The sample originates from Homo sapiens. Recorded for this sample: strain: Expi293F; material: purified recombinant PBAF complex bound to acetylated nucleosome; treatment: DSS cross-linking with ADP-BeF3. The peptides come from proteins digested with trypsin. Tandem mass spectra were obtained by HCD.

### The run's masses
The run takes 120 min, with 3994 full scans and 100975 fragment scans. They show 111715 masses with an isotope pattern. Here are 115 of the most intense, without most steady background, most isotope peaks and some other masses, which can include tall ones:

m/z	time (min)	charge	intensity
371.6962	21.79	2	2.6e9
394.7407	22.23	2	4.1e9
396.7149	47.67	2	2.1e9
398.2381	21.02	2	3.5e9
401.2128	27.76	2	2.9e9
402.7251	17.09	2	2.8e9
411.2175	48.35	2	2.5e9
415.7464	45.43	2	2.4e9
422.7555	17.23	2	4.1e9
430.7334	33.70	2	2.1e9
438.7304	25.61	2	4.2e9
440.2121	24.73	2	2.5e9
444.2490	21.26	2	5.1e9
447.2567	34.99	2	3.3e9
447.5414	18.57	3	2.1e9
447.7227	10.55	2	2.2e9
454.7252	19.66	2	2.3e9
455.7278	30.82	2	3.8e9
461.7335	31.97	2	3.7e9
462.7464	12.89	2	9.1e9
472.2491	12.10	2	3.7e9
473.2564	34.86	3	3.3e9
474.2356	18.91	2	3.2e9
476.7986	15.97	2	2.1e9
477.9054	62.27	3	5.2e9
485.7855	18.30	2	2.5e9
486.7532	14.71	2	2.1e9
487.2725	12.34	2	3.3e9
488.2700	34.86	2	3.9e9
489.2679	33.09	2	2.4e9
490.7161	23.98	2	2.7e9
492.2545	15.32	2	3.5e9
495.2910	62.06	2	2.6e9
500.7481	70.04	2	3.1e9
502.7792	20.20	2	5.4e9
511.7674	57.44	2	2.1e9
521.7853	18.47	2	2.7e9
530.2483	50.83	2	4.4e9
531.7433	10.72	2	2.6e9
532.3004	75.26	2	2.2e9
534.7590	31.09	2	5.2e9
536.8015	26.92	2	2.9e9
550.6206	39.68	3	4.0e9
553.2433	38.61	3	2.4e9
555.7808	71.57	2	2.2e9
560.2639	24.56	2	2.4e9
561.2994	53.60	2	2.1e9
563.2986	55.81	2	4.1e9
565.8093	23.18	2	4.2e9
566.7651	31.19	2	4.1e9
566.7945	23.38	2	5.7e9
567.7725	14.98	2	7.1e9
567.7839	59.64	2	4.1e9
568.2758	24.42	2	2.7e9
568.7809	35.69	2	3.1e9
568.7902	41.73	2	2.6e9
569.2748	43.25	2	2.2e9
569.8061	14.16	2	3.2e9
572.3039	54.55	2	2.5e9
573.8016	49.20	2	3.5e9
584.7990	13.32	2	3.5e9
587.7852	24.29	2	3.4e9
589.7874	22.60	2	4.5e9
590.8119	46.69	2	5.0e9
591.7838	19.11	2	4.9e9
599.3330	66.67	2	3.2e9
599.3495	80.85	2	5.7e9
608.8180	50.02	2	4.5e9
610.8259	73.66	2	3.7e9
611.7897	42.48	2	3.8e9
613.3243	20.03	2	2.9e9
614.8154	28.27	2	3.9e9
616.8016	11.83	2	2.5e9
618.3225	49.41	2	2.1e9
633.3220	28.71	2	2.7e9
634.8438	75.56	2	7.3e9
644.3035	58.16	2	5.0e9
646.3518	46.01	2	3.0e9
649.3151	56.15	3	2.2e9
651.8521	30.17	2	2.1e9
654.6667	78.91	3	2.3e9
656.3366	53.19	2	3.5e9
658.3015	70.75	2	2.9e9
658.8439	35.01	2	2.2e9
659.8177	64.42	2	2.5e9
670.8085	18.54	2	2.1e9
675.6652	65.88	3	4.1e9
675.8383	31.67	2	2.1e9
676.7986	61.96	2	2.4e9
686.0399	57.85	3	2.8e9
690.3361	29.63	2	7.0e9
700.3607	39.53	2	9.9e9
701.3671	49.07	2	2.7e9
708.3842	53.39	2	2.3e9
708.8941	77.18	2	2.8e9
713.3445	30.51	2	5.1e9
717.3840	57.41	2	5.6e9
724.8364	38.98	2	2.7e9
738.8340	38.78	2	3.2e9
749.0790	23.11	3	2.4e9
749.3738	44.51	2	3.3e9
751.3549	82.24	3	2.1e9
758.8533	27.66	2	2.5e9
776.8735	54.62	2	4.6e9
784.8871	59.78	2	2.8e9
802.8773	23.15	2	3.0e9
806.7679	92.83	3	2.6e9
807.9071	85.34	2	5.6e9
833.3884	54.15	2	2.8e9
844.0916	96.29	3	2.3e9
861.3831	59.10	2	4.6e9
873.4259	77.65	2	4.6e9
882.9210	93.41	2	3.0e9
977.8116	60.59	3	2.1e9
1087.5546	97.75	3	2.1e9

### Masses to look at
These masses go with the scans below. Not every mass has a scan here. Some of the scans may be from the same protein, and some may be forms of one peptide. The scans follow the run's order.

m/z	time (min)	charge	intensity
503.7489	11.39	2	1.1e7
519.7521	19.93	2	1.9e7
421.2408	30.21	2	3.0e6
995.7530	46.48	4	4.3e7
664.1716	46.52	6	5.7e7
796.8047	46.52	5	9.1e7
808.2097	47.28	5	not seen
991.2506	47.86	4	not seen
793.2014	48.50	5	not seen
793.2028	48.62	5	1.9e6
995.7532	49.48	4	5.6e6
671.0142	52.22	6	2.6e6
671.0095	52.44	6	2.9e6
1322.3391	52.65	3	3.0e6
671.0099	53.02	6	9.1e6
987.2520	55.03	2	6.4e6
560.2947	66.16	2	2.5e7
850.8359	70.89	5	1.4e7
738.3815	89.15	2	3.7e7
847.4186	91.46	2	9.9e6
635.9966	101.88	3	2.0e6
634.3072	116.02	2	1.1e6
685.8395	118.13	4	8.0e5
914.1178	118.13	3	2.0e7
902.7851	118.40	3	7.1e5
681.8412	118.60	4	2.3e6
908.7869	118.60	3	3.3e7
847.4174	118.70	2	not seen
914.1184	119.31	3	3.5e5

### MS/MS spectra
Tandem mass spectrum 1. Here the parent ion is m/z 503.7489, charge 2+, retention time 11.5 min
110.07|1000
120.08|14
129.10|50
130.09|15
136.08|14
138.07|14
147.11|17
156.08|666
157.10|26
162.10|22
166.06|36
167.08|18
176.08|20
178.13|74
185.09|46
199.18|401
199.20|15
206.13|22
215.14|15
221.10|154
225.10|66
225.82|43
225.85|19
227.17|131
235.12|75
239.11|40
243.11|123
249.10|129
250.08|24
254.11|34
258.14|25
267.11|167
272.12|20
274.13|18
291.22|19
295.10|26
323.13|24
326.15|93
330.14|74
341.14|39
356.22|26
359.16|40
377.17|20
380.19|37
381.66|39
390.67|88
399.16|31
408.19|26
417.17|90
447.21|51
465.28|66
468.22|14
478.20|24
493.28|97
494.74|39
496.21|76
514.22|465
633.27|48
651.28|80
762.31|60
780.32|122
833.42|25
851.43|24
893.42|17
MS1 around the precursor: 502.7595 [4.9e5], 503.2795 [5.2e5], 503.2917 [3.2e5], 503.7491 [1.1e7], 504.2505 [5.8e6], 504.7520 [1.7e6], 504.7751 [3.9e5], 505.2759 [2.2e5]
Peaks accounted for:
156.08	y1
243.11	y2
330.14	y3
417.17	y4
514.22	y5
651.28	y6
326.15	y6++
780.32	y7
390.67	y7++
447.21	y8++
227.17	b2
356.22	b3
493.28	b4
851.43	b8
138.07	y1-H2O
225.10	y2-H2O
399.16	y4-H2O
496.21	y5-H2O
633.27	y6-H2O
762.31	y7-H2O
381.66	y7-H2O++
833.42	b8-H2O
199.18	a2
465.28	a4
494.74	prec-H2O++
157.10	internal-PS-CO
167.08	internal-PS-H2O
185.09	internal-PS
235.12	internal-HP
239.11	internal-EH-CO
249.10	internal-EH-H2O
254.11	internal-PSS-H2O
267.11	internal-EH
272.12	internal-PSS
359.16	internal-PSSS
380.19	internal-IEH
110.07	imm H
Plausible peptides:
1. LIEHPSSSH (confidence 99%)
From: AT-rich interactive domain-containing protein 2 (ARID2, Q68CP9)

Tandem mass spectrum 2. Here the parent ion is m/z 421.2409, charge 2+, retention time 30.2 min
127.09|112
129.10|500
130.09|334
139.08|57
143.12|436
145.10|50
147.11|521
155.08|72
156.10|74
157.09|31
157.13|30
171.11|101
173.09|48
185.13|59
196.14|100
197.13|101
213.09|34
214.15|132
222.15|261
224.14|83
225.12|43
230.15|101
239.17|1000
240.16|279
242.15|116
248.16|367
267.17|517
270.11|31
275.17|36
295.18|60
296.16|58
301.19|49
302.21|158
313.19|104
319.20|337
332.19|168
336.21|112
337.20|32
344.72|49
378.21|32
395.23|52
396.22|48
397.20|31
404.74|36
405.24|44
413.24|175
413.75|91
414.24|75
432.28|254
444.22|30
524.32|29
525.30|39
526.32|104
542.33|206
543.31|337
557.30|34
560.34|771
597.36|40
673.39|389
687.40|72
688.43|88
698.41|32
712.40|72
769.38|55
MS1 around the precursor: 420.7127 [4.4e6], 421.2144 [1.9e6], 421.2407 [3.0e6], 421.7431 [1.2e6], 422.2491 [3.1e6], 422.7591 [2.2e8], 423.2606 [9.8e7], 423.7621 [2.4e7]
Peaks accounted for: none made
Plausible peptides: no peptide assigned

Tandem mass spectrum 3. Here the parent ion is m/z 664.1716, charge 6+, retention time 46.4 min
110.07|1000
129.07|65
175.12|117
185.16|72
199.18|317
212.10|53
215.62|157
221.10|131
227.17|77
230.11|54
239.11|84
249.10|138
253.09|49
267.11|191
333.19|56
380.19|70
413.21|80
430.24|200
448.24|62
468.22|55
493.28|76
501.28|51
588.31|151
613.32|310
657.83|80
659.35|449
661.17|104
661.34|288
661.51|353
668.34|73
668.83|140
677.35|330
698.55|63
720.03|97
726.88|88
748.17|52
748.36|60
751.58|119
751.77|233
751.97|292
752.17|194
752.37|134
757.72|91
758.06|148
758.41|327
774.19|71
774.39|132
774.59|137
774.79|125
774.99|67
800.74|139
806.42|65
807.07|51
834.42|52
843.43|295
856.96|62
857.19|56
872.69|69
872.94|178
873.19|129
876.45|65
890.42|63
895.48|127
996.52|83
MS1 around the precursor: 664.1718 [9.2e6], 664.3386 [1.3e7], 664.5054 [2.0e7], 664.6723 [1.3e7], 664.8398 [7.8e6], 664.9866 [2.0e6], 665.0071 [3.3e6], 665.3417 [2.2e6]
Peaks accounted for:
175.12	y1
333.19	y3
430.24	y4
215.62	y4++
501.28	y5
588.31	y6
659.35	y7
895.48	y9
448.24	y9++
996.52	y10
613.32	y12++
677.35	y13++
726.88	y14++
227.17	b2
493.28	b4
720.03	b19+++
757.72	b20+++
800.74	b21+++
843.43	b22+++
876.45	b23+++
413.21	y4-NH3
668.34	y13-H2O++
668.83	y13-NH3++
199.18	a2
661.17	prec-H2O^6
661.34	prec-NH3^6
212.10	internal-QT-H2O
221.10	internal-TH-H2O
230.11	internal-QT
239.11	internal-TH
249.10	internal-EH-H2O
267.11	internal-EH
380.19	internal-IEH
468.22	internal-TQTH
110.07	imm H
661.51	prec-NH3^6 iso1
758.06	b20+++ iso1
Plausible peptides:
1. LIEHPSSSHQM[Oxidation]LSEIRPQAIEQVQTQTHVASAPASR (confidence 90%)
From: AT-rich interactive domain-containing protein 2 (ARID2, Q68CP9)

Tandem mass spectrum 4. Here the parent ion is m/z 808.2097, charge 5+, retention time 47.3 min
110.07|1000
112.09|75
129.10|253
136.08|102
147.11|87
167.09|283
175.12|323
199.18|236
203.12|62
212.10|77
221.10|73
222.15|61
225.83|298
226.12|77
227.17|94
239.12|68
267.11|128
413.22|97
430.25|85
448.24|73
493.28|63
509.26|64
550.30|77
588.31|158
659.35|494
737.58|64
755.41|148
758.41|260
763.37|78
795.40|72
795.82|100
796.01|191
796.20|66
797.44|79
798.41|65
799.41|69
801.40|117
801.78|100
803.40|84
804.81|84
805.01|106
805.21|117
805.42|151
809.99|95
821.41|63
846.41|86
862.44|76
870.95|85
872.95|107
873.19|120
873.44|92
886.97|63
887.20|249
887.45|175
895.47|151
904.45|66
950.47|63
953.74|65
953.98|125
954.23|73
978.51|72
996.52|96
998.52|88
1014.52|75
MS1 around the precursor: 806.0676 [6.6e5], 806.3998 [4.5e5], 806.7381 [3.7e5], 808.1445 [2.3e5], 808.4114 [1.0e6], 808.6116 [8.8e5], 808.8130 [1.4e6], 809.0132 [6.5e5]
Peaks accounted for:
175.12	y1
430.25	y4
588.31	y6
659.35	y7
758.41	y8
895.47	y9
448.24	y9++
996.52	y10
227.17	b2
550.30	b4
821.41	b7
862.44	b22+++
1014.52	b26+++
413.22	y4-NH3
978.51	y10-H2O
803.40	b7-H2O
199.18	a2
804.81	prec-NH3^5
221.10	internal-TH-H2O
226.12	internal-PQ
239.12	internal-TH
110.07	imm H
112.09	imm R-NH3
805.01	prec-NH3^5 iso1
805.21	prec-NH3^5 iso2
Plausible peptides:
1. LIEH[Carbamidomethyl]PSSSHQM[Oxidation]LSEIRPQAIEQVQTQTHVASAPASR (confidence 15%)
2. [Carbamidomethyl]-LIEHPSSSHQM[Oxidation]LSEIRPQAIEQVQTQTHVASAPASR (confidence 10%)
3. LIEHPSSSH[Carbamidomethyl]QM[Oxidation]LSEIRPQAIEQVQTQTHVASAPASR (confidence 5%)
The peaks do not settle the modification site.
From: AT-rich interactive domain-containing protein 2 (ARID2, Q68CP9), if the peptide is right

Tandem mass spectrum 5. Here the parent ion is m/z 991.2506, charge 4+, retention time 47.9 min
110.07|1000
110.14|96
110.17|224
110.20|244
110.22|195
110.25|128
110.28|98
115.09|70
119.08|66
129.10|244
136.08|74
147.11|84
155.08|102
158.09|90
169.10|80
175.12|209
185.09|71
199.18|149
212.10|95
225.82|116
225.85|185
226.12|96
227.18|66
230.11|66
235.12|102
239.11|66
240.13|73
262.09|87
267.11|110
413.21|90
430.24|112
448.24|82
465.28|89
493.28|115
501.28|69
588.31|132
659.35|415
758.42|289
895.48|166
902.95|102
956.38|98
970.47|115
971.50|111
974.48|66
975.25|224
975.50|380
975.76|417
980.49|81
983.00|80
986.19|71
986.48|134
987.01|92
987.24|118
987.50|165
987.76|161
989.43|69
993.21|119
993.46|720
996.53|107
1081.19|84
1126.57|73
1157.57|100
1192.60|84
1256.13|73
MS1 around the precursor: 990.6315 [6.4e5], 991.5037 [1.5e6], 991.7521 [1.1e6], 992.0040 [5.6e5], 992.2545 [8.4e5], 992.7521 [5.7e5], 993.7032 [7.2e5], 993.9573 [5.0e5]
Peaks accounted for:
175.12	y1
430.24	y4
501.28	y5
588.31	y6
758.42	y8
895.48	y9
448.24	y9++
996.53	y10
227.18	b2
493.28	b4
659.35	b6
970.47	b9
158.09	y1-NH3
413.21	y4-NH3
199.18	a2
465.28	a4
987.01	prec-NH3++++
212.10	internal-ASA-H2O
230.11	internal-ASA
240.13	internal-APA
110.07	imm H
Plausible peptides:
1. LIEHPS[Dehydrated]SSHQM[Oxidation]LSEIRPQAIEQVQTQTHVASAPASR (confidence 5%)
2. LIEHPSS[Dehydrated]SHQM[Oxidation]LSEIRPQAIEQVQTQTHVASAPASR (confidence 5%)
3. LIEHPSSS[Dehydrated]HQM[Oxidation]LSEIRPQAIEQVQTQTHVASAPASR (confidence 5%)
4. LIEHPSSSHQM[Oxidation]LSEIRPQAIEQVQT[Dehydrated]QTHVASAPASR (confidence 5%)
The peaks do not settle the modification site.
From: AT-rich interactive domain-containing protein 2 (ARID2, Q68CP9), if the peptide is right

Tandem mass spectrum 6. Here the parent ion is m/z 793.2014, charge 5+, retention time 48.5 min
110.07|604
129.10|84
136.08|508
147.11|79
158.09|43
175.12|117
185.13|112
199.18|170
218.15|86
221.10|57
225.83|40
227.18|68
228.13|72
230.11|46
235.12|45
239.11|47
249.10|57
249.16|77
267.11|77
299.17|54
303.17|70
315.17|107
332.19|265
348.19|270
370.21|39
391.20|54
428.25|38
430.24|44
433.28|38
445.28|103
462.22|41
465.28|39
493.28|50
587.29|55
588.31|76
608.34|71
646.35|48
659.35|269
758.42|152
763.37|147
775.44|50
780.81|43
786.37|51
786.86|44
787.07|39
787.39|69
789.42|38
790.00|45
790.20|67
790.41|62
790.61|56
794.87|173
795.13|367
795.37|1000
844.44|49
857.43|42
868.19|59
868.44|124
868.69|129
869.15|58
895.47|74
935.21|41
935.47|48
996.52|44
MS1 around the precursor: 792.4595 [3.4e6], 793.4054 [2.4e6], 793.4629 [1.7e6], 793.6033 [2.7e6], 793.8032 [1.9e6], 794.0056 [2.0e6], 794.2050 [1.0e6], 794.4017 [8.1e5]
Peaks accounted for: none made
Plausible peptides: unassigned

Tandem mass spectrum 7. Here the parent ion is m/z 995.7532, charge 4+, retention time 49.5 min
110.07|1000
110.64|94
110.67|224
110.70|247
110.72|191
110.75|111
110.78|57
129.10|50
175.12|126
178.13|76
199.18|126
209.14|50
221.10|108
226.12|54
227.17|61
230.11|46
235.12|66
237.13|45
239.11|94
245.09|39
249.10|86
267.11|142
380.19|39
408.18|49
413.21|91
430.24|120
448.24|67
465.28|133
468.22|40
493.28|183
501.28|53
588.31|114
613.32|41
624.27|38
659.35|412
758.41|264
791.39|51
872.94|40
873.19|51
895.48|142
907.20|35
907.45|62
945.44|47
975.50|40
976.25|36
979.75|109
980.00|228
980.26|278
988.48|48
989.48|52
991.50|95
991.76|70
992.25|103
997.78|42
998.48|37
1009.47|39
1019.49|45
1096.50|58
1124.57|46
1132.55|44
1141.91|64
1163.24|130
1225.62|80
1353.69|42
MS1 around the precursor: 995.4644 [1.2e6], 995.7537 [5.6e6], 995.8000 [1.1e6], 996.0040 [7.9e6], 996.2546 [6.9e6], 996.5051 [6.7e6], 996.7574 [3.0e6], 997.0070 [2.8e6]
The same neutral mass as scan 3, in a different charge state, but 3 min later. The peaks in common include that scan's y1, y4, y5, y6, y7, y9, y9++ and y12++.
Peaks accounted for:
175.12	y1
430.24	y4
501.28	y5
588.31	y6
659.35	y7
758.41	y8
895.48	y9
448.24	y9++
1124.57	y11
1225.62	y12
613.32	y12++
1353.69	y13
1163.24	y32+++
227.17	b2
493.28	b4
988.48	b9
413.21	y4-NH3
199.18	a2
465.28	a4
979.75	prec-CH4SO++++
991.50	prec-NH3++++
209.14	internal-HV-CO
221.10	internal-TH-H2O
226.12	internal-PQ
230.11	internal-QT
235.12	internal-HP
237.13	internal-HV
239.11	internal-TH
249.10	internal-EH-H2O
267.11	internal-EH
380.19	internal-IEH
468.22	internal-TQTH
624.27	internal-PSSSHQ
110.07	imm H
980.00	prec-CH4SO++++ iso1
980.26	prec-CH4SO++++ iso2
991.76	prec-NH3++++ iso1
Plausible peptides:
1. LIEHPSSSHQM[Oxidation]LSEIRPQAIEQVQTQTHVASAPASR (confidence 90%)
From: AT-rich interactive domain-containing protein 2 (ARID2, Q68CP9)

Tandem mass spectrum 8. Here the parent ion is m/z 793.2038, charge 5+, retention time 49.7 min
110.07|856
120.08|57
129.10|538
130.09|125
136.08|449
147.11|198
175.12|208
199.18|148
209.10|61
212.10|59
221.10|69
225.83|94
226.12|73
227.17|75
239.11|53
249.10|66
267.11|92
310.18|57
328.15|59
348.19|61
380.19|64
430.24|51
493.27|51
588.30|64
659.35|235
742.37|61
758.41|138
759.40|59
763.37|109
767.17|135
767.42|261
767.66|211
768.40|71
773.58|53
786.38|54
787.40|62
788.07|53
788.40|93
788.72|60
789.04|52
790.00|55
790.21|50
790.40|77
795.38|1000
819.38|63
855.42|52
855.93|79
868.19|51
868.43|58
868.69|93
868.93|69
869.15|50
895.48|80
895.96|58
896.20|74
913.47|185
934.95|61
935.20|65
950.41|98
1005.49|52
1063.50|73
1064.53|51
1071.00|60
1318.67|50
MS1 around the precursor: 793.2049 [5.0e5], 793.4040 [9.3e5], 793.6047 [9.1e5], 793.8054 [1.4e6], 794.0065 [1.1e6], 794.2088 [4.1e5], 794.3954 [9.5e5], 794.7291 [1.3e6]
Peaks accounted for:
175.12	y1
430.24	y4
588.30	y6
758.41	y8
895.48	y9
855.42	y16++
227.17	b2
493.27	b4
659.35	b6
913.47	b16-H2O++
199.18	a2
380.19	internal-IEH
110.07	imm H
855.93	y16++ iso1
Plausible peptides:
1. LIEHPS[Dehydrated]SSHQM[Oxidation]LSEIRPQAIEQVQTQTHVASAPASR (confidence 5%)
2. LIEHPSS[Dehydrated]SHQM[Oxidation]LSEIRPQAIEQVQTQTHVASAPASR (confidence 5%)
3. LIEHPSSS[Dehydrated]HQM[Oxidation]LSEIRPQAIEQVQTQTHVASAPASR (confidence 5%)
4. LIEHPSSSHQM[Oxidation]LS[Dehydrated]EIRPQAIEQVQTQTHVASAPASR (confidence 5%)
The peaks do not settle the modification site.
From: AT-rich interactive domain-containing protein 2 (ARID2, Q68CP9), if the peptide is right

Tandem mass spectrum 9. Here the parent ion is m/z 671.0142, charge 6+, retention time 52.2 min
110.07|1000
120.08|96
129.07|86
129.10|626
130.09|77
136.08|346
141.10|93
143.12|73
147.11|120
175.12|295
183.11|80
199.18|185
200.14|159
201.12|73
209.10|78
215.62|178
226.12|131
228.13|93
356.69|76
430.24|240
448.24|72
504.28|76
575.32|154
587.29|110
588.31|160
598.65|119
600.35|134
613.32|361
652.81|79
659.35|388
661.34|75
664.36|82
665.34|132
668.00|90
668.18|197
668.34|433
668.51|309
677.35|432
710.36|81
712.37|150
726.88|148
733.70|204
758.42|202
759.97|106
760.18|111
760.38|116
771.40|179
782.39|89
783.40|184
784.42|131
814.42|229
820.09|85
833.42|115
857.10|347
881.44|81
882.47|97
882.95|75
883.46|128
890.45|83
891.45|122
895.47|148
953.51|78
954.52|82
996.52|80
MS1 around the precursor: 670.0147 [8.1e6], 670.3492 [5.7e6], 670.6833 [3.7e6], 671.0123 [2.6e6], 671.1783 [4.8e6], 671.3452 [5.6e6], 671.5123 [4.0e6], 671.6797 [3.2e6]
Peaks accounted for:
175.12	y1
430.24	y4
215.62	y4++
588.31	y6
659.35	y7
758.42	y8
895.47	y9
448.24	y9++
996.52	y10
613.32	y12++
677.35	y13++
726.88	y14++
587.29	b10++
652.81	b11++
733.70	b19+++
771.40	b20+++
814.42	b21+++
857.10	b22+++
668.34	y13-H2O++
782.39	y15-NH3++
143.12	a1
668.18	prec-NH3^6
183.11	internal-LS-H2O
200.14	internal-QV-CO
201.12	internal-LS
226.12	internal-PQ
228.13	internal-QV
110.07	imm H
Plausible peptides:
1. [Carbamidomethyl]-LIEHPSSSHQMLSEIRPQAIEQVQTQTHVASAPASR (confidence 25%)
2. LIEHPSSSH[Carbamidomethyl]QMLSEIRPQAIEQVQTQTHVASAPASR (confidence 5%)
3. LIEH[Carbamidomethyl]PSSSHQMLSEIRPQAIEQVQTQTHVASAPASR (confidence 5%)
The peaks do not settle the modification site.
From: AT-rich interactive domain-containing protein 2 (ARID2, Q68CP9), if the peptide is right

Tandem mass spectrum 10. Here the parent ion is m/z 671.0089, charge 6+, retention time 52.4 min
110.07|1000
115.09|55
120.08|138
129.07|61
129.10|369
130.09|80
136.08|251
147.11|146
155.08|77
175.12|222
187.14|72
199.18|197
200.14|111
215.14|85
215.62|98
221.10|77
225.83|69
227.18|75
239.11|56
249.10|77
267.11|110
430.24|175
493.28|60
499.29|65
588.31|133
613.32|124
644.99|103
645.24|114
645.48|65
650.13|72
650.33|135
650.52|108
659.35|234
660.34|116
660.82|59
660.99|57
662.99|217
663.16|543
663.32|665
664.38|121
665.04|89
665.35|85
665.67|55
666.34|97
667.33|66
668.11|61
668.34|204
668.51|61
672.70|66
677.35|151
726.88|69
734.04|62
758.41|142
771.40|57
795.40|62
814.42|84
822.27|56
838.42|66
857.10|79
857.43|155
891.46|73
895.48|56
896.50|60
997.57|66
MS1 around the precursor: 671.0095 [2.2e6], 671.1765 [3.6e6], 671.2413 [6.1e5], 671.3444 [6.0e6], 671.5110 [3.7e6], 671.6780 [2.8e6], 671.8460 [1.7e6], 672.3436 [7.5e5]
Peaks accounted for:
175.12	y1
430.24	y4
215.62	y4++
588.31	y6
659.35	y7
758.41	y8
895.48	y9
613.32	y12++
677.35	y13++
726.88	y14++
227.18	b2
493.28	b4
667.33	b17+++
771.40	b20+++
814.42	b21+++
857.10	b22+++
668.34	y13-H2O++
199.18	a2
110.07	imm H
Plausible peptides:
1. LIEHPSSSH[Carbamidomethyl]QMLSEIRPQAIEQVQTQTHVASAPASR (confidence 15%)
2. LIEHPSSSHQM[Carbamidomethyl]LSEIRPQAIEQVQTQTHVASAPASR (confidence 5%)
3. LIEHPSSSHQMLSE[Carbamidomethyl]IRPQAIEQVQTQTHVASAPASR (confidence 5%)
4. LIEHPSSSHQMLSEIRPQAIE[Carbamidomethyl]QVQTQTHVASAPASR (confidence 5%)
The peaks do not settle the modification site.
From: AT-rich interactive domain-containing protein 2 (ARID2, Q68CP9), if the peptide is right

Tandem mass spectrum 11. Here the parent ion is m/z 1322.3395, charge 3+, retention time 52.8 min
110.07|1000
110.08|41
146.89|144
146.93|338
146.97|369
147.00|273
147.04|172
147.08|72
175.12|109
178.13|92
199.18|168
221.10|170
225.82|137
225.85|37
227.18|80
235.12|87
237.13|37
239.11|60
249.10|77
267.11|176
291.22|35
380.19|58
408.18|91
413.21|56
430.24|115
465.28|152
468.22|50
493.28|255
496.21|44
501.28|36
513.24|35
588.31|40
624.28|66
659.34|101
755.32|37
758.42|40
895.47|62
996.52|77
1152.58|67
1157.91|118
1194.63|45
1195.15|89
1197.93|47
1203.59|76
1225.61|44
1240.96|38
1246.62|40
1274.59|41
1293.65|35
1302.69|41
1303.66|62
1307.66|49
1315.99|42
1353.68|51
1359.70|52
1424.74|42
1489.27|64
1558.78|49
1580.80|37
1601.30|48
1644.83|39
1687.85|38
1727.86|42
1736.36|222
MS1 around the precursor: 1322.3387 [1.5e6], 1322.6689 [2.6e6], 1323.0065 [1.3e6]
Peaks accounted for:
175.12	y1
430.24	y4
501.28	y5
588.31	y6
659.34	y7
758.42	y8
895.47	y9
996.52	y10
1225.61	y12
1353.68	y13
1580.80	y15
1194.63	y22++
1302.69	y24++
1424.74	y26++
1687.85	y31++
1736.36	y32++
1246.62	y34+++
227.18	b2
493.28	b4
413.21	y4-NH3
1727.86	y32-NH3++
1644.83	b29-NH3++
199.18	a2
465.28	a4
1315.99	prec-H2O+++
221.10	internal-TH-H2O
235.12	internal-HP
237.13	internal-HV
239.11	internal-TH
249.10	internal-EH-H2O
267.11	internal-EH
380.19	internal-IEH
468.22	internal-TQTH
496.21	internal-PSSSH
624.28	internal-PSSSHQ
110.07	imm H
Plausible peptides:
1. LIEHPSSSHQMLSEIRPQAIEQVQTQTHVASAPASR isolated at M+1 (confidence 90%)
From: AT-rich interactive domain-containing protein 2 (ARID2, Q68CP9)

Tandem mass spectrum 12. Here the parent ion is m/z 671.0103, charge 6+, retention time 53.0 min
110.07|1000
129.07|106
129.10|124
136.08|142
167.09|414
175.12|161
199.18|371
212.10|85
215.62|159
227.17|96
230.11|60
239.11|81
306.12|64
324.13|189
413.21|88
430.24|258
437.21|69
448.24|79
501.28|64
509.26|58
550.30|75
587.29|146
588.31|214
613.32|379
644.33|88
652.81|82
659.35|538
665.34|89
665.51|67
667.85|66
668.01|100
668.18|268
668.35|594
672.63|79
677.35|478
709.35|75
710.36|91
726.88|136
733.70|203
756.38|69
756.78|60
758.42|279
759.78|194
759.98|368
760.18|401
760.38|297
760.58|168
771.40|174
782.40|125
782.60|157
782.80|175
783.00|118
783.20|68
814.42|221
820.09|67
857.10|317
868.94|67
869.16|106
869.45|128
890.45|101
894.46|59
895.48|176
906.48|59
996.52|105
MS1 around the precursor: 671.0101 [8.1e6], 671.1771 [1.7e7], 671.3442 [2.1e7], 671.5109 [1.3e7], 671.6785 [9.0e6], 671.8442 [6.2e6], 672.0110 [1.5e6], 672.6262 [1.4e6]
Peaks accounted for:
175.12	y1
430.24	y4
215.62	y4++
501.28	y5
588.31	y6
659.35	y7
758.42	y8
895.48	y9
448.24	y9++
996.52	y10
613.32	y12++
677.35	y13++
726.88	y14++
906.48	y25+++
550.30	b4
587.29	b10++
652.81	b11++
709.35	b12++
733.70	b19+++
771.40	b20+++
814.42	b21+++
857.10	b22+++
413.21	y4-NH3
668.35	y13-H2O++
782.40	y15-NH3++
668.01	prec-H2O^6
668.18	prec-NH3^6
212.10	internal-QT-H2O
230.11	internal-QT
239.11	internal-TH
110.07	imm H
Plausible peptides:
1. [Carbamidomethyl]-LIEHPSSSHQMLSEIRPQAIEQVQTQTHVASAPASR (confidence 30%)
2. LIEH[Carbamidomethyl]PSSSHQMLSEIRPQAIEQVQTQTHVASAPASR (confidence 30%)
3. LIE[Carbamidomethyl]HPSSSHQMLSEIRPQAIEQVQTQTHVASAPASR (confidence 10%)
The peaks do not settle the modification site.
From: AT-rich interactive domain-containing protein 2 (ARID2, Q68CP9), if the peptide is right

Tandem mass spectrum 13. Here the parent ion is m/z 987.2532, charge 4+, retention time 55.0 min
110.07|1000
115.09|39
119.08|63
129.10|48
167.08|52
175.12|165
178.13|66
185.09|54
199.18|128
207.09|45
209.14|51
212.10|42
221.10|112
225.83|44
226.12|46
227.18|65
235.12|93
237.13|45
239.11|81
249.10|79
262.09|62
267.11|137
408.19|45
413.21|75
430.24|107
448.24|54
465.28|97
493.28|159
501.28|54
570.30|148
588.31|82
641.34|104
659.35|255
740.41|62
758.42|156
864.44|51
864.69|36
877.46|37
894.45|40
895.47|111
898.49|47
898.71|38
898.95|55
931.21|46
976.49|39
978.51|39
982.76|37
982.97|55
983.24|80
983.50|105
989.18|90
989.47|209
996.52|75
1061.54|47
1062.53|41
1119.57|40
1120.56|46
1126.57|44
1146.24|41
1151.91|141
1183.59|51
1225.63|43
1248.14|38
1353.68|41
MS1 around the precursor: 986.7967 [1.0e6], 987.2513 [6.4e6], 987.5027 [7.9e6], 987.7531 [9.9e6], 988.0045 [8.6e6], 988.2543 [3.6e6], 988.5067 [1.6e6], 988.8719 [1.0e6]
Peaks accounted for:
175.12	y1
430.24	y4
501.28	y5
588.31	y6
659.35	y7
758.42	y8
895.47	y9
448.24	y9++
996.52	y10
1225.63	y12
1353.68	y13
1061.54	y29+++
1119.57	y31+++
1151.91	y32+++
227.18	b2
493.28	b4
1062.53	b19++
1183.59	b21++
413.21	y4-NH3
570.30	y6-H2O
641.34	y7-H2O
740.41	y8-H2O
877.46	y9-H2O
978.51	y10-H2O
199.18	a2
465.28	a4
982.76	prec-H2O++++
167.08	internal-PS-H2O
185.09	internal-PS
207.09	internal-S[Dehydrated]H
209.14	internal-HV-CO
221.10	internal-TH-H2O
226.12	internal-PQ
235.12	internal-HP
237.13	internal-HV
239.11	internal-TH
249.10	internal-EH-H2O
267.11	internal-EH
110.07	imm H
Plausible peptides:
1. LIEHPSSS[Dehydrated]HQMLSEIRPQAIEQVQTQTHVASAPASR (confidence 5%)
2. LIEHPS[Dehydrated]SSHQMLSEIRPQAIEQVQTQTHVASAPASR (confidence 5%)
3. LIEHPSS[Dehydrated]SHQMLSEIRPQAIEQVQTQTHVASAPASR (confidence 5%)
4. LIEHPSSSHQMLS[Dehydrated]EIRPQAIEQVQTQTHVASAPASR (confidence 5%)
The peaks do not settle the modification site.
From: AT-rich interactive domain-containing protein 2 (ARID2, Q68CP9), if the peptide is right

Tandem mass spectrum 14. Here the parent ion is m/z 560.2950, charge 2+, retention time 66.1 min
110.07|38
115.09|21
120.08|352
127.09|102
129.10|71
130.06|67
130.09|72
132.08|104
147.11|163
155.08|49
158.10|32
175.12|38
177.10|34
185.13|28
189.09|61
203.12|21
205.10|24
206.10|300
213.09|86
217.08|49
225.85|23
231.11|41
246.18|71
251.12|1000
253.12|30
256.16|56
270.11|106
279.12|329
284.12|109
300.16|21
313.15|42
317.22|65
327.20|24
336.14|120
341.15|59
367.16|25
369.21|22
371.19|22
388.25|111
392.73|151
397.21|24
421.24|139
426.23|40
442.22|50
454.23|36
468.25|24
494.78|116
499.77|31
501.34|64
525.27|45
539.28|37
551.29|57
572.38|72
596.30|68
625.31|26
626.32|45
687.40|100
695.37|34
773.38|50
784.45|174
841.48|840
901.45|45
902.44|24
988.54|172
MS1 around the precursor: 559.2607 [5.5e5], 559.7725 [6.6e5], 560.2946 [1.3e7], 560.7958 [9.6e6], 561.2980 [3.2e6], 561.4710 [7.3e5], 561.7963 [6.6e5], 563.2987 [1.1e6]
Peaks accounted for:
147.11	y1
246.18	y2
317.22	y3
388.25	y4
501.34	y5
572.38	y6
687.40	y7
784.45	y8
392.73	y8++
841.48	y9
421.24	y9++
988.54	y10
494.78	y10++
279.12	b2
336.14	b3
129.10	y1-H2O
130.09	y1-NH3
251.12	a2
551.29	prec-H2O++
127.09	internal-GP-CO
155.08	internal-GP
177.10	internal-FG-CO
185.13	internal-AL
205.10	internal-FG
213.09	internal-PD
256.16	internal-ALA
270.11	internal-GPD
284.12	internal-PDA
300.16	internal-DAL
327.20	internal-ALAA
341.15	internal-GPDA
371.19	internal-DALA
397.21	internal-PDAL
468.25	internal-PDALA
539.28	internal-PDALAA
120.08	imm F
Plausible peptides:
1. MFGPDALAAVK (confidence 99%)
From: AT-rich interactive domain-containing protein 2 (ARID2, Q68CP9)

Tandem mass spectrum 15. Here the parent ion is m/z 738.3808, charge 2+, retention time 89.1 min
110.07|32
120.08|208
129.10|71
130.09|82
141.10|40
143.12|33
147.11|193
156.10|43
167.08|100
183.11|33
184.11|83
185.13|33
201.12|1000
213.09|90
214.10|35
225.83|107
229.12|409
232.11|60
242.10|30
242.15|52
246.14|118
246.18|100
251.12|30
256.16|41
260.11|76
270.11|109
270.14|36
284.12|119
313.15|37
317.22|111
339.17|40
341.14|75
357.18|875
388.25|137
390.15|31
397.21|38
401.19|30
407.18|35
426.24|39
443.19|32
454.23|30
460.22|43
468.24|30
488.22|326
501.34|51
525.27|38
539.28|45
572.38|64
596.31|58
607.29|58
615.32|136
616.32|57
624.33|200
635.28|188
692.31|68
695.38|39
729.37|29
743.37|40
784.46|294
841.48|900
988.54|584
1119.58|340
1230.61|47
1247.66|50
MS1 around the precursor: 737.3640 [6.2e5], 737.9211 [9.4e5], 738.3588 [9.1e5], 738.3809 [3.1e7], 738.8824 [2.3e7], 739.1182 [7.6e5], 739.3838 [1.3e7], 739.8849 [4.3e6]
Compared with scan 14, the neutral mass is about 356.17 Da heavier. Shared peaks include that scan's y2, y3, y4, y5, y6, y8, y9 and y10. Moved by the same mass: that scan's b2 to 635.28 (b5 here), b3 to 692.31 (b6 here).
Peaks accounted for:
147.11	y1
246.18	y2
317.22	y3
388.25	y4
501.34	y5
572.38	y6
784.46	y8
841.48	y9
988.54	y10
1119.58	y11
624.33	y12++
229.12	b2
357.18	b3
488.22	b4
635.28	b5
692.31	b6
129.10	y1-H2O
130.09	y1-NH3
1230.61	y12-NH3
615.32	y12-H2O++
339.17	b3-H2O
201.12	a2
460.22	a4
607.29	a5
185.13	internal-AL
213.09	internal-PD
232.11	internal-QM-CO
242.15	internal-IQ
256.16	internal-ALA
260.11	internal-QM
270.11	internal-GPD
284.12	internal-PDA
341.14	internal-GPDA
397.21	internal-PDAL
407.18	internal-QMF
468.24	internal-PDALA
539.28	internal-PDALAA
120.08	imm F
Plausible peptides:
1. DIQMFGPDALAAVK (confidence 99%)
From: AT-rich interactive domain-containing protein 2 (ARID2, Q68CP9)

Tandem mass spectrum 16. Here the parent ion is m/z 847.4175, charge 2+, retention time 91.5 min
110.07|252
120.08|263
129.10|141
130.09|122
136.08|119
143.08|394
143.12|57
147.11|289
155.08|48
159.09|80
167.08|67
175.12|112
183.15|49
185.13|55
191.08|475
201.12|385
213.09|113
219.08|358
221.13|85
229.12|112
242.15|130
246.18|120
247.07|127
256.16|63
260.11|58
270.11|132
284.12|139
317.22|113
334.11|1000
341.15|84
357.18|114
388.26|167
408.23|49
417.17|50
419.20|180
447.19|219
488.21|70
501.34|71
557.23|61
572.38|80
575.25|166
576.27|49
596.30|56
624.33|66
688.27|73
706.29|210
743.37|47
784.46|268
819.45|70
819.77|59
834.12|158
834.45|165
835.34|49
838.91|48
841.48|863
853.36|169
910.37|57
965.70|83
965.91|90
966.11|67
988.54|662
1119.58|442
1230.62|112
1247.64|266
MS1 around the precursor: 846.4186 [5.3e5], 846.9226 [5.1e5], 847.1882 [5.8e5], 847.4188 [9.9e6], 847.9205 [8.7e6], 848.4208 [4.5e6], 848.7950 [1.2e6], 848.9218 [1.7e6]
Relative to scan 15, this peptide measures about 218.07 Da heavier. Shared peaks include scan 15's y4, y5, y6, y8, y9, y10, y11 and y12++. Shifted by that mass: that scan's b2 to 447.19 (b4 here), b3 to 575.25 (b5 here), b4 to 706.29 (b6 here), b5 to 853.36 (b7 here).
Peaks accounted for:
147.11	y1
246.18	y2
317.22	y3
388.26	y4
501.34	y5
572.38	y6
784.46	y8
841.48	y9
988.54	y10
1119.58	y11
1247.64	y12
624.33	y12++
219.08	b2
334.11	b3
447.19	b4
575.25	b5
706.29	b6
853.36	b7
129.10	y1-H2O
130.09	y1-NH3
1230.62	y12-NH3
557.23	b5-H2O
688.27	b6-H2O
191.08	a2
419.20	a4
143.08	internal-AA
155.08	internal-GP
185.13	internal-AL
201.12	internal-DI-CO
213.09	internal-PD
229.12	internal-DI
242.15	internal-IQ
247.07	internal-MD
256.16	internal-ALA
260.11	internal-QM
270.11	internal-GPD
284.12	internal-PDA
341.15	internal-GPDA
357.18	internal-DIQ
417.17	internal-FGPD
488.21	internal-MDIQ
120.08	imm F
Plausible peptides:
1. SMDIQMFGPDALAAVK (confidence 99%)
From: AT-rich interactive domain-containing protein 2 (ARID2, Q68CP9)

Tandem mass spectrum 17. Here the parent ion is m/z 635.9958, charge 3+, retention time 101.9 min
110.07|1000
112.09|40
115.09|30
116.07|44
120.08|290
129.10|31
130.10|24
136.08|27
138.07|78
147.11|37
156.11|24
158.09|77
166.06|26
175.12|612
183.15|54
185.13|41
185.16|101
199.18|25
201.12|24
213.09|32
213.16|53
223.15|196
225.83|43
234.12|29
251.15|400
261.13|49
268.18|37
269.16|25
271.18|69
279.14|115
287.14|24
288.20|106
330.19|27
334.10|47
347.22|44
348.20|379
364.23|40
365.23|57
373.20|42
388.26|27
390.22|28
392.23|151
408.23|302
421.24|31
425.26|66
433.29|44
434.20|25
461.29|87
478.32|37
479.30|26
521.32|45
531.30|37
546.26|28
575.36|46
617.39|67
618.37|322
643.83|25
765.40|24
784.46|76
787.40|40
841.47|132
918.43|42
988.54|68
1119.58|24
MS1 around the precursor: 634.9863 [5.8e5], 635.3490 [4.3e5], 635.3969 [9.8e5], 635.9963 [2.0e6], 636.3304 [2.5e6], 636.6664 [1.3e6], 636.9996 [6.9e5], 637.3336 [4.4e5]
Relative to scan 16, this peptide measures about 212.15 Da heavier. Recurring here: scan 16's y1, y4, y8, y9, y10 and y11. Moved by the same mass: that scan's b3 to 546.26 (b5 here), b5 to 787.40 (b7 here), b6 to 918.43 (b8 here).
Peaks accounted for:
147.11	y1
388.26	y4
784.46	y8
841.47	y9
421.24	y9++
988.54	y10
1119.58	y11
213.16	b2
546.26	b5
787.40	b7
918.43	b8
129.10	y1-H2O
185.16	a2
120.08	imm F
Plausible peptides:
1. LVSMDIQMFGPDALAAVK (confidence 90%)
From: AT-rich interactive domain-containing protein 2 (ARID2, Q68CP9)

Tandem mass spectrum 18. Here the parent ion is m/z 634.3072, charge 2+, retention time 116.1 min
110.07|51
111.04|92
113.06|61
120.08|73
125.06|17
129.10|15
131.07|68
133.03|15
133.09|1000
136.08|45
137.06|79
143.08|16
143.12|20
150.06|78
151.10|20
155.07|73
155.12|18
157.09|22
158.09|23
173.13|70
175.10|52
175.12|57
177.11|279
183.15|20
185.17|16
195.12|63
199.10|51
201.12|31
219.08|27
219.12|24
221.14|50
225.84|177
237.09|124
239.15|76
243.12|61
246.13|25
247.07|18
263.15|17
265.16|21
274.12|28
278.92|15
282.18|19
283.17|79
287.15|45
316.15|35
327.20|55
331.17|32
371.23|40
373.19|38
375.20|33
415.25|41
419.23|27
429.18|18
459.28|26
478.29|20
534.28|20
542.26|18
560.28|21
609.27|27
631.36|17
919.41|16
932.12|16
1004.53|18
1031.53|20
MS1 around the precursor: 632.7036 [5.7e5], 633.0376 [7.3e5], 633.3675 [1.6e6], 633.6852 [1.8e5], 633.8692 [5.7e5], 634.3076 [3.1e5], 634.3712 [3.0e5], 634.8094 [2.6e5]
Peaks accounted for:
150.06	y1
237.09	y2
609.27	y5
201.12	b2
316.15	b3
560.28	b5
1031.53	b9
219.08	y2-H2O
429.18	b4-H2O
542.26	b5-H2O
173.13	a2
Plausible peptides:
1. SIDMLVC[Carbamidomethyl]LVSM (confidence 90%)
From: AT-rich interactive domain-containing protein 2 (ARID2, Q68CP9)

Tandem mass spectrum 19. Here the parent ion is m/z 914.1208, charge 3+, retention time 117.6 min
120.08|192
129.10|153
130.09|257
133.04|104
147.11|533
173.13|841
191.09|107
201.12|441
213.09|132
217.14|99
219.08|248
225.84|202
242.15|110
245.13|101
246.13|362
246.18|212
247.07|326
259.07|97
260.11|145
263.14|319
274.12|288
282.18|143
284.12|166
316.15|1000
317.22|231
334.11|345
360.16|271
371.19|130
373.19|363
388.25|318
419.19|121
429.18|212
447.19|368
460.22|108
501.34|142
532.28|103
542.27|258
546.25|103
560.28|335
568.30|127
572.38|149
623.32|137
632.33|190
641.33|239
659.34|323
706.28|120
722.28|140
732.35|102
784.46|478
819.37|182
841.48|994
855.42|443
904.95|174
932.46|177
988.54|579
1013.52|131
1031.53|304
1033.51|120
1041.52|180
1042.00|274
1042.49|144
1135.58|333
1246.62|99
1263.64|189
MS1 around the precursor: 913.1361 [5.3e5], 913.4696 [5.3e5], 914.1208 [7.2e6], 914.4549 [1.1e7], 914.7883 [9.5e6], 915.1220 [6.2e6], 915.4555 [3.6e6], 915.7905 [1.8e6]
Compared with scan 17, this peptide measures about 834.37 Da heavier. The peaks in common include that scan's y1, y4, y8, y9 and y10.
Peaks accounted for:
147.11	y1
246.18	y2
317.22	y3
388.25	y4
501.34	y5
572.38	y6
784.46	y8
841.48	y9
988.54	y10
1135.58	y11
568.30	y11++
1263.64	y12
632.33	y12++
855.42	y16++
904.95	y17++
1041.52	y19++
201.12	b2
316.15	b3
447.19	b4
560.28	b5
659.34	b6
819.37	b7
932.46	b8
1031.53	b9
129.10	y1-H2O
130.09	y1-NH3
1246.62	y12-NH3
623.32	y12-H2O++
429.18	b4-H2O
542.27	b5-H2O
641.33	b6-H2O
1013.52	b9-H2O
173.13	a2
419.19	a4
532.28	a5
191.09	internal-SM-CO
213.09	internal-PD
217.14	internal-ML-CO
219.08	internal-SM
242.15	internal-IQ
245.13	internal-ML
246.13	internal-C[Carbamidomethyl]L-CO
247.07	internal-DM
260.11	internal-VC[Carbamidomethyl]
274.12	internal-C[Carbamidomethyl]L
284.12	internal-PDA
334.11	internal-SMD
360.16	internal-IDM
371.19	internal-DALA
373.19	internal-LVC[Carbamidomethyl]
460.22	internal-C[Carbamidomethyl]LVS
120.08	imm F
133.04	imm C(cam)
Plausible peptides:
1. SIDMLVC[Carbamidomethyl]LVSMDIQM[Oxidation]FGPDALAAVK (confidence 99%)
From: AT-rich interactive domain-containing protein 2 (ARID2, Q68CP9)

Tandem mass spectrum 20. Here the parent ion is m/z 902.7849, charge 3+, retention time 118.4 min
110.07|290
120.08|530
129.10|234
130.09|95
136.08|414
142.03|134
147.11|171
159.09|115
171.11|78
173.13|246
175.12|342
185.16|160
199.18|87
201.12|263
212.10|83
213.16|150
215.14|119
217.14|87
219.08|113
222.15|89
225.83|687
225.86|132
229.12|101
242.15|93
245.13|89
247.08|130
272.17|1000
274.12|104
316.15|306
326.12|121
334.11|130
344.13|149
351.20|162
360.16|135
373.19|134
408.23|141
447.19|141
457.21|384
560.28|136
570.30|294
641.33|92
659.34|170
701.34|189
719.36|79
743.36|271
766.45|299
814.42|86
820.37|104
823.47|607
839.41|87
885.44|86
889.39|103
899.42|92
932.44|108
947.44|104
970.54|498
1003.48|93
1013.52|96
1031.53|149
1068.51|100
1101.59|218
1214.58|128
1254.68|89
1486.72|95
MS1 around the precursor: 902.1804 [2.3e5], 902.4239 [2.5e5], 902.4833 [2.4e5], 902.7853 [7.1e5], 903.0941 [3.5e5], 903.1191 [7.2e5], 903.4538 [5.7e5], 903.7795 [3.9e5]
Peaks accounted for:
147.11	y1
766.45	y8
823.47	y9
970.54	y10
1101.59	y11
201.12	b2
316.15	b3
447.19	b4
560.28	b5
659.34	b6
1031.53	b9
129.10	y1-H2O
130.09	y1-NH3
641.33	b6-H2O
1013.52	b9-H2O
173.13	a2
242.15	internal-AAV
334.11	internal-SMD
360.16	internal-IDM
373.19	internal-LVC[Carbamidomethyl]
120.08	imm F
Plausible peptides:
1. SIDMLVC[Carbamidomethyl]LVSMDIQMFGPD[Dehydrated]ALAAVK (confidence 35%)
From: AT-rich interactive domain-containing protein 2 (ARID2, Q68CP9), if the peptide is right

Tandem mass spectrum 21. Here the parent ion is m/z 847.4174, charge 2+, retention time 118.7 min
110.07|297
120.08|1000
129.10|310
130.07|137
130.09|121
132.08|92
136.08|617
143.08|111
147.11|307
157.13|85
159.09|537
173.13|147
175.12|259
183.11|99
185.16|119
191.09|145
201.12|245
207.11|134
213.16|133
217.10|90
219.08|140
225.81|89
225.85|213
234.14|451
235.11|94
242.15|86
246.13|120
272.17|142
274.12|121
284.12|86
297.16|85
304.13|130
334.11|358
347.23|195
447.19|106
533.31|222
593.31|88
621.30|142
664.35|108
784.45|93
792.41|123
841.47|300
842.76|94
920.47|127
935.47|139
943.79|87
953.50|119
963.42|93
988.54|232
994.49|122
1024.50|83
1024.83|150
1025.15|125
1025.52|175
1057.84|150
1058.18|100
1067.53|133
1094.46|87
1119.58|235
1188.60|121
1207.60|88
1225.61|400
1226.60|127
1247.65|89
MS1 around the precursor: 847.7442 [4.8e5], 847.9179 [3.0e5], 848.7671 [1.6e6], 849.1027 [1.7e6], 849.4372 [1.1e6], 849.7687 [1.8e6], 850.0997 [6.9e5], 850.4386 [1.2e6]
The same precursor as scan 16, but 27 min later. Shared peaks include scan 16's b3, b4, y1, y8, y9, y10, y11 and y12.
Peaks accounted for:
147.11	y1
784.45	y8
841.47	y9
988.54	y10
1119.58	y11
1247.65	y12
219.08	b2
334.11	b3
447.19	b4
129.10	y1-H2O
130.09	y1-NH3
191.09	a2
242.15	internal-AAV
284.12	internal-PDA
120.08	imm F
Plausible peptides:
1. SMDIQMFGPDALAAVK (confidence 99%)
From: AT-rich interactive domain-containing protein 2 (ARID2, Q68CP9)

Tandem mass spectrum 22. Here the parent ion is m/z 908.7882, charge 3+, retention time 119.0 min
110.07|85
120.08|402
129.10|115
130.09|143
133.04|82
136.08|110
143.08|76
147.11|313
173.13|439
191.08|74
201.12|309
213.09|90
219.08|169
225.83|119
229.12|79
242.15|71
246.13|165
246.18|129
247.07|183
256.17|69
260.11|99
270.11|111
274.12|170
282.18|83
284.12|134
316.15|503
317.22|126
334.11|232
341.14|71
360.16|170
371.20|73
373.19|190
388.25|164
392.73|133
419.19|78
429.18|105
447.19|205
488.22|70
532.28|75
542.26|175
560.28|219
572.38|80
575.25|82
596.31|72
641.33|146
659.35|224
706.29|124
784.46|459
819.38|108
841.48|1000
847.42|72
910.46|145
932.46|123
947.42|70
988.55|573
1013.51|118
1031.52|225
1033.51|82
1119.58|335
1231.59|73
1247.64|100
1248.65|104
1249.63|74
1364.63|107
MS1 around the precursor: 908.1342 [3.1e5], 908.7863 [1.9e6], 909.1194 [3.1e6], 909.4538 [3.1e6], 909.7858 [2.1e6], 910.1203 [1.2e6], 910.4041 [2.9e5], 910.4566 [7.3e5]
Relative to scan 19, this peptide measures about 16.00 Da lighter. Shared peaks include that scan's y1, y2, y3, y4, y6, y8, y9 and y10. Shifted by that mass, divided by the ion's charge: that scan's y11 to 1119.58, y12 to 1247.64, y16++ to 847.42, y19++ to 1033.51.
Peaks accounted for:
147.11	y1
246.18	y2
317.22	y3
388.25	y4
572.38	y6
784.46	y8
392.73	y8++
841.48	y9
988.55	y10
1119.58	y11
1247.64	y12
847.42	y16++
1033.51	y19++
201.12	b2
316.15	b3
447.19	b4
560.28	b5
659.35	b6
819.38	b7
932.46	b8
1031.52	b9
1364.63	b12
129.10	y1-H2O
130.09	y1-NH3
429.18	b4-H2O
542.26	b5-H2O
641.33	b6-H2O
1013.51	b9-H2O
1231.59	b11-H2O
173.13	a2
419.19	a4
532.28	a5
143.08	internal-AA
191.08	internal-SM-CO
213.09	internal-PD
219.08	internal-SM
229.12	internal-ID
242.15	internal-IQ
246.13	internal-C[Carbamidomethyl]L-CO
247.07	internal-DM
256.17	internal-ALA
260.11	internal-VC[Carbamidomethyl]
270.11	internal-GPD
274.12	internal-C[Carbamidomethyl]L
284.12	internal-PDA
334.11	internal-SMD
341.14	internal-GPDA
360.16	internal-IDM
371.20	internal-DALA
373.19	internal-LVC[Carbamidomethyl]
488.22	internal-MDIQ
120.08	imm F
133.04	imm C(cam)
1248.65	y12 iso1
Plausible peptides:
1. SIDMLVC[Carbamidomethyl]LVSMDIQMFGPDALAAVK (confidence 99%)
From: AT-rich interactive domain-containing protein 2 (ARID2, Q68CP9)

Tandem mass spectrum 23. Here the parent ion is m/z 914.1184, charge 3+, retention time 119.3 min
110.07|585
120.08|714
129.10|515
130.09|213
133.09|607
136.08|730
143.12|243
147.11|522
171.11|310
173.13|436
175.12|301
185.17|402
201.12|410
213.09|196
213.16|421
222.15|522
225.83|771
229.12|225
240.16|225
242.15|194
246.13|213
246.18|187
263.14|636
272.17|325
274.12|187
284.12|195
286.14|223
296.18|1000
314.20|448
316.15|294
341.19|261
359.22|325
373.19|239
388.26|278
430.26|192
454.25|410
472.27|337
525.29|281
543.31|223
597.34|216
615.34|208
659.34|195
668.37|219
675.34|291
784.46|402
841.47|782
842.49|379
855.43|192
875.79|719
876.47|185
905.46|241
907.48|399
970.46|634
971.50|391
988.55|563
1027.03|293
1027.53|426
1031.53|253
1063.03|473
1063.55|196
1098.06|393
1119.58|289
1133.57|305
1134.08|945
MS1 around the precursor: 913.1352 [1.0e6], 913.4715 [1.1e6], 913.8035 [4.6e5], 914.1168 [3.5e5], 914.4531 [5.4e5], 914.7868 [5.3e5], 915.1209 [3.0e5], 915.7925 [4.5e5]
The same precursor as scan 19, but 2 min later. A modification may sit on another residue here, which would move the fragments between the two sites. The peaks in common include scan 19's b9, y1, y2, y4, y8, y9, y10 and y16++.
Peaks accounted for:
147.11	y1
246.18	y2
388.26	y4
784.46	y8
841.47	y9
988.55	y10
1119.58	y11
855.43	y16++
201.12	b2
316.15	b3
659.34	b6
1031.53	b9
129.10	y1-H2O
130.09	y1-NH3
173.13	a2
242.15	internal-AAV
284.12	internal-PDA
373.19	internal-LVC[Carbamidomethyl]
120.08	imm F
Plausible peptides:
1. SIDMLVC[Carbamidomethyl]LVSM[Oxidation]DIQMFGPDALAAVK (confidence 75%)
2. SIDMLVC[Carbamidomethyl]LVSMDIQM[Oxidation]FGPDALAAVK (confidence 10%)
The peaks do not settle the modification site.
From: AT-rich interactive domain-containing protein 2 (ARID2, Q68CP9)

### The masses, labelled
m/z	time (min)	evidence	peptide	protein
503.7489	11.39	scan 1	LIEHPSSSH	ARID2
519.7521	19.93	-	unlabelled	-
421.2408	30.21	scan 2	unlabelled	-
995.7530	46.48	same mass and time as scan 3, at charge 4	LIEHPSSSHQM[Oxidation]LSEIRPQAIEQVQTQTHVASAPASR	ARID2
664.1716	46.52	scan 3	LIEHPSSSHQM[Oxidation]LSEIRPQAIEQVQTQTHVASAPASR	ARID2
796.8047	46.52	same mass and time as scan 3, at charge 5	LIEHPSSSHQM[Oxidation]LSEIRPQAIEQVQTQTHVASAPASR	ARID2
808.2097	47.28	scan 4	LIEH[Carbamidomethyl]PSSSHQM[Oxidation]LSEIRPQAIEQVQTQTHVASAPASR (only a guess)	ARID2, if the peptide is right
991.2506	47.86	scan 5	LIEHPS[Dehydrated]SSHQM[Oxidation]LSEIRPQAIEQVQTQTHVASAPASR (only a guess)	ARID2, if the peptide is right
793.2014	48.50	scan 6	unlabelled	-
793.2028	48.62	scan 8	LIEHPS[Dehydrated]SSHQM[Oxidation]LSEIRPQAIEQVQTQTHVASAPASR (only a guess)	ARID2, if the peptide is right
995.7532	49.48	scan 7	LIEHPSSSHQM[Oxidation]LSEIRPQAIEQVQTQTHVASAPASR	ARID2
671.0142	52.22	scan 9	[Carbamidomethyl]-LIEHPSSSHQMLSEIRPQAIEQVQTQTHVASAPASR (only a guess)	ARID2, if the peptide is right
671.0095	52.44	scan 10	LIEHPSSSH[Carbamidomethyl]QMLSEIRPQAIEQVQTQTHVASAPASR (only a guess)	ARID2, if the peptide is right
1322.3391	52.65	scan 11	LIEHPSSSHQMLSEIRPQAIEQVQTQTHVASAPASR isolated at M+1	ARID2
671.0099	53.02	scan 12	[Carbamidomethyl]-LIEHPSSSHQMLSEIRPQAIEQVQTQTHVASAPASR (only a guess)	ARID2, if the peptide is right
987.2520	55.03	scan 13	LIEHPSSS[Dehydrated]HQMLSEIRPQAIEQVQTQTHVASAPASR (only a guess)	ARID2, if the peptide is right
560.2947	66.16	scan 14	MFGPDALAAVK	ARID2
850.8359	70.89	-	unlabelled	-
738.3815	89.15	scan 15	DIQMFGPDALAAVK	ARID2
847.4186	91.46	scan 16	SMDIQMFGPDALAAVK	ARID2
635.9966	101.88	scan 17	LVSMDIQMFGPDALAAVK	ARID2
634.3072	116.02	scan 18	SIDMLVC[Carbamidomethyl]LVSM	ARID2
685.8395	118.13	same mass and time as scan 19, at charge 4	SIDMLVC[Carbamidomethyl]LVSMDIQM[Oxidation]FGPDALAAVK	ARID2
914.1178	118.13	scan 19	SIDMLVC[Carbamidomethyl]LVSMDIQM[Oxidation]FGPDALAAVK	ARID2
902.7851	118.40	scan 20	SIDMLVC[Carbamidomethyl]LVSMDIQMFGPD[Dehydrated]ALAAVK (only a guess)	ARID2, if the peptide is right
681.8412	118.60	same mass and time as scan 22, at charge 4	SIDMLVC[Carbamidomethyl]LVSMDIQMFGPDALAAVK	ARID2
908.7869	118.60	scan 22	SIDMLVC[Carbamidomethyl]LVSMDIQMFGPDALAAVK	ARID2
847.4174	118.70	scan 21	SMDIQMFGPDALAAVK	ARID2
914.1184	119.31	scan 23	SIDMLVC[Carbamidomethyl]LVSM[Oxidation]DIQMFGPDALAAVK (site uncertain)	ARID2

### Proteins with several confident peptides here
- Scans 1, 3, 7, 11, 14, 15, 16, 17, 18, 19, 21, 22 and 23: 8 peptides of AT-rich interactive domain-containing protein 2 (ARID2, Q68CP9). These scans cover residues 442-502 of its 1835 residues. Scans 4, 5, 8, 9, 10, 12, 13 and 20 may belong here too.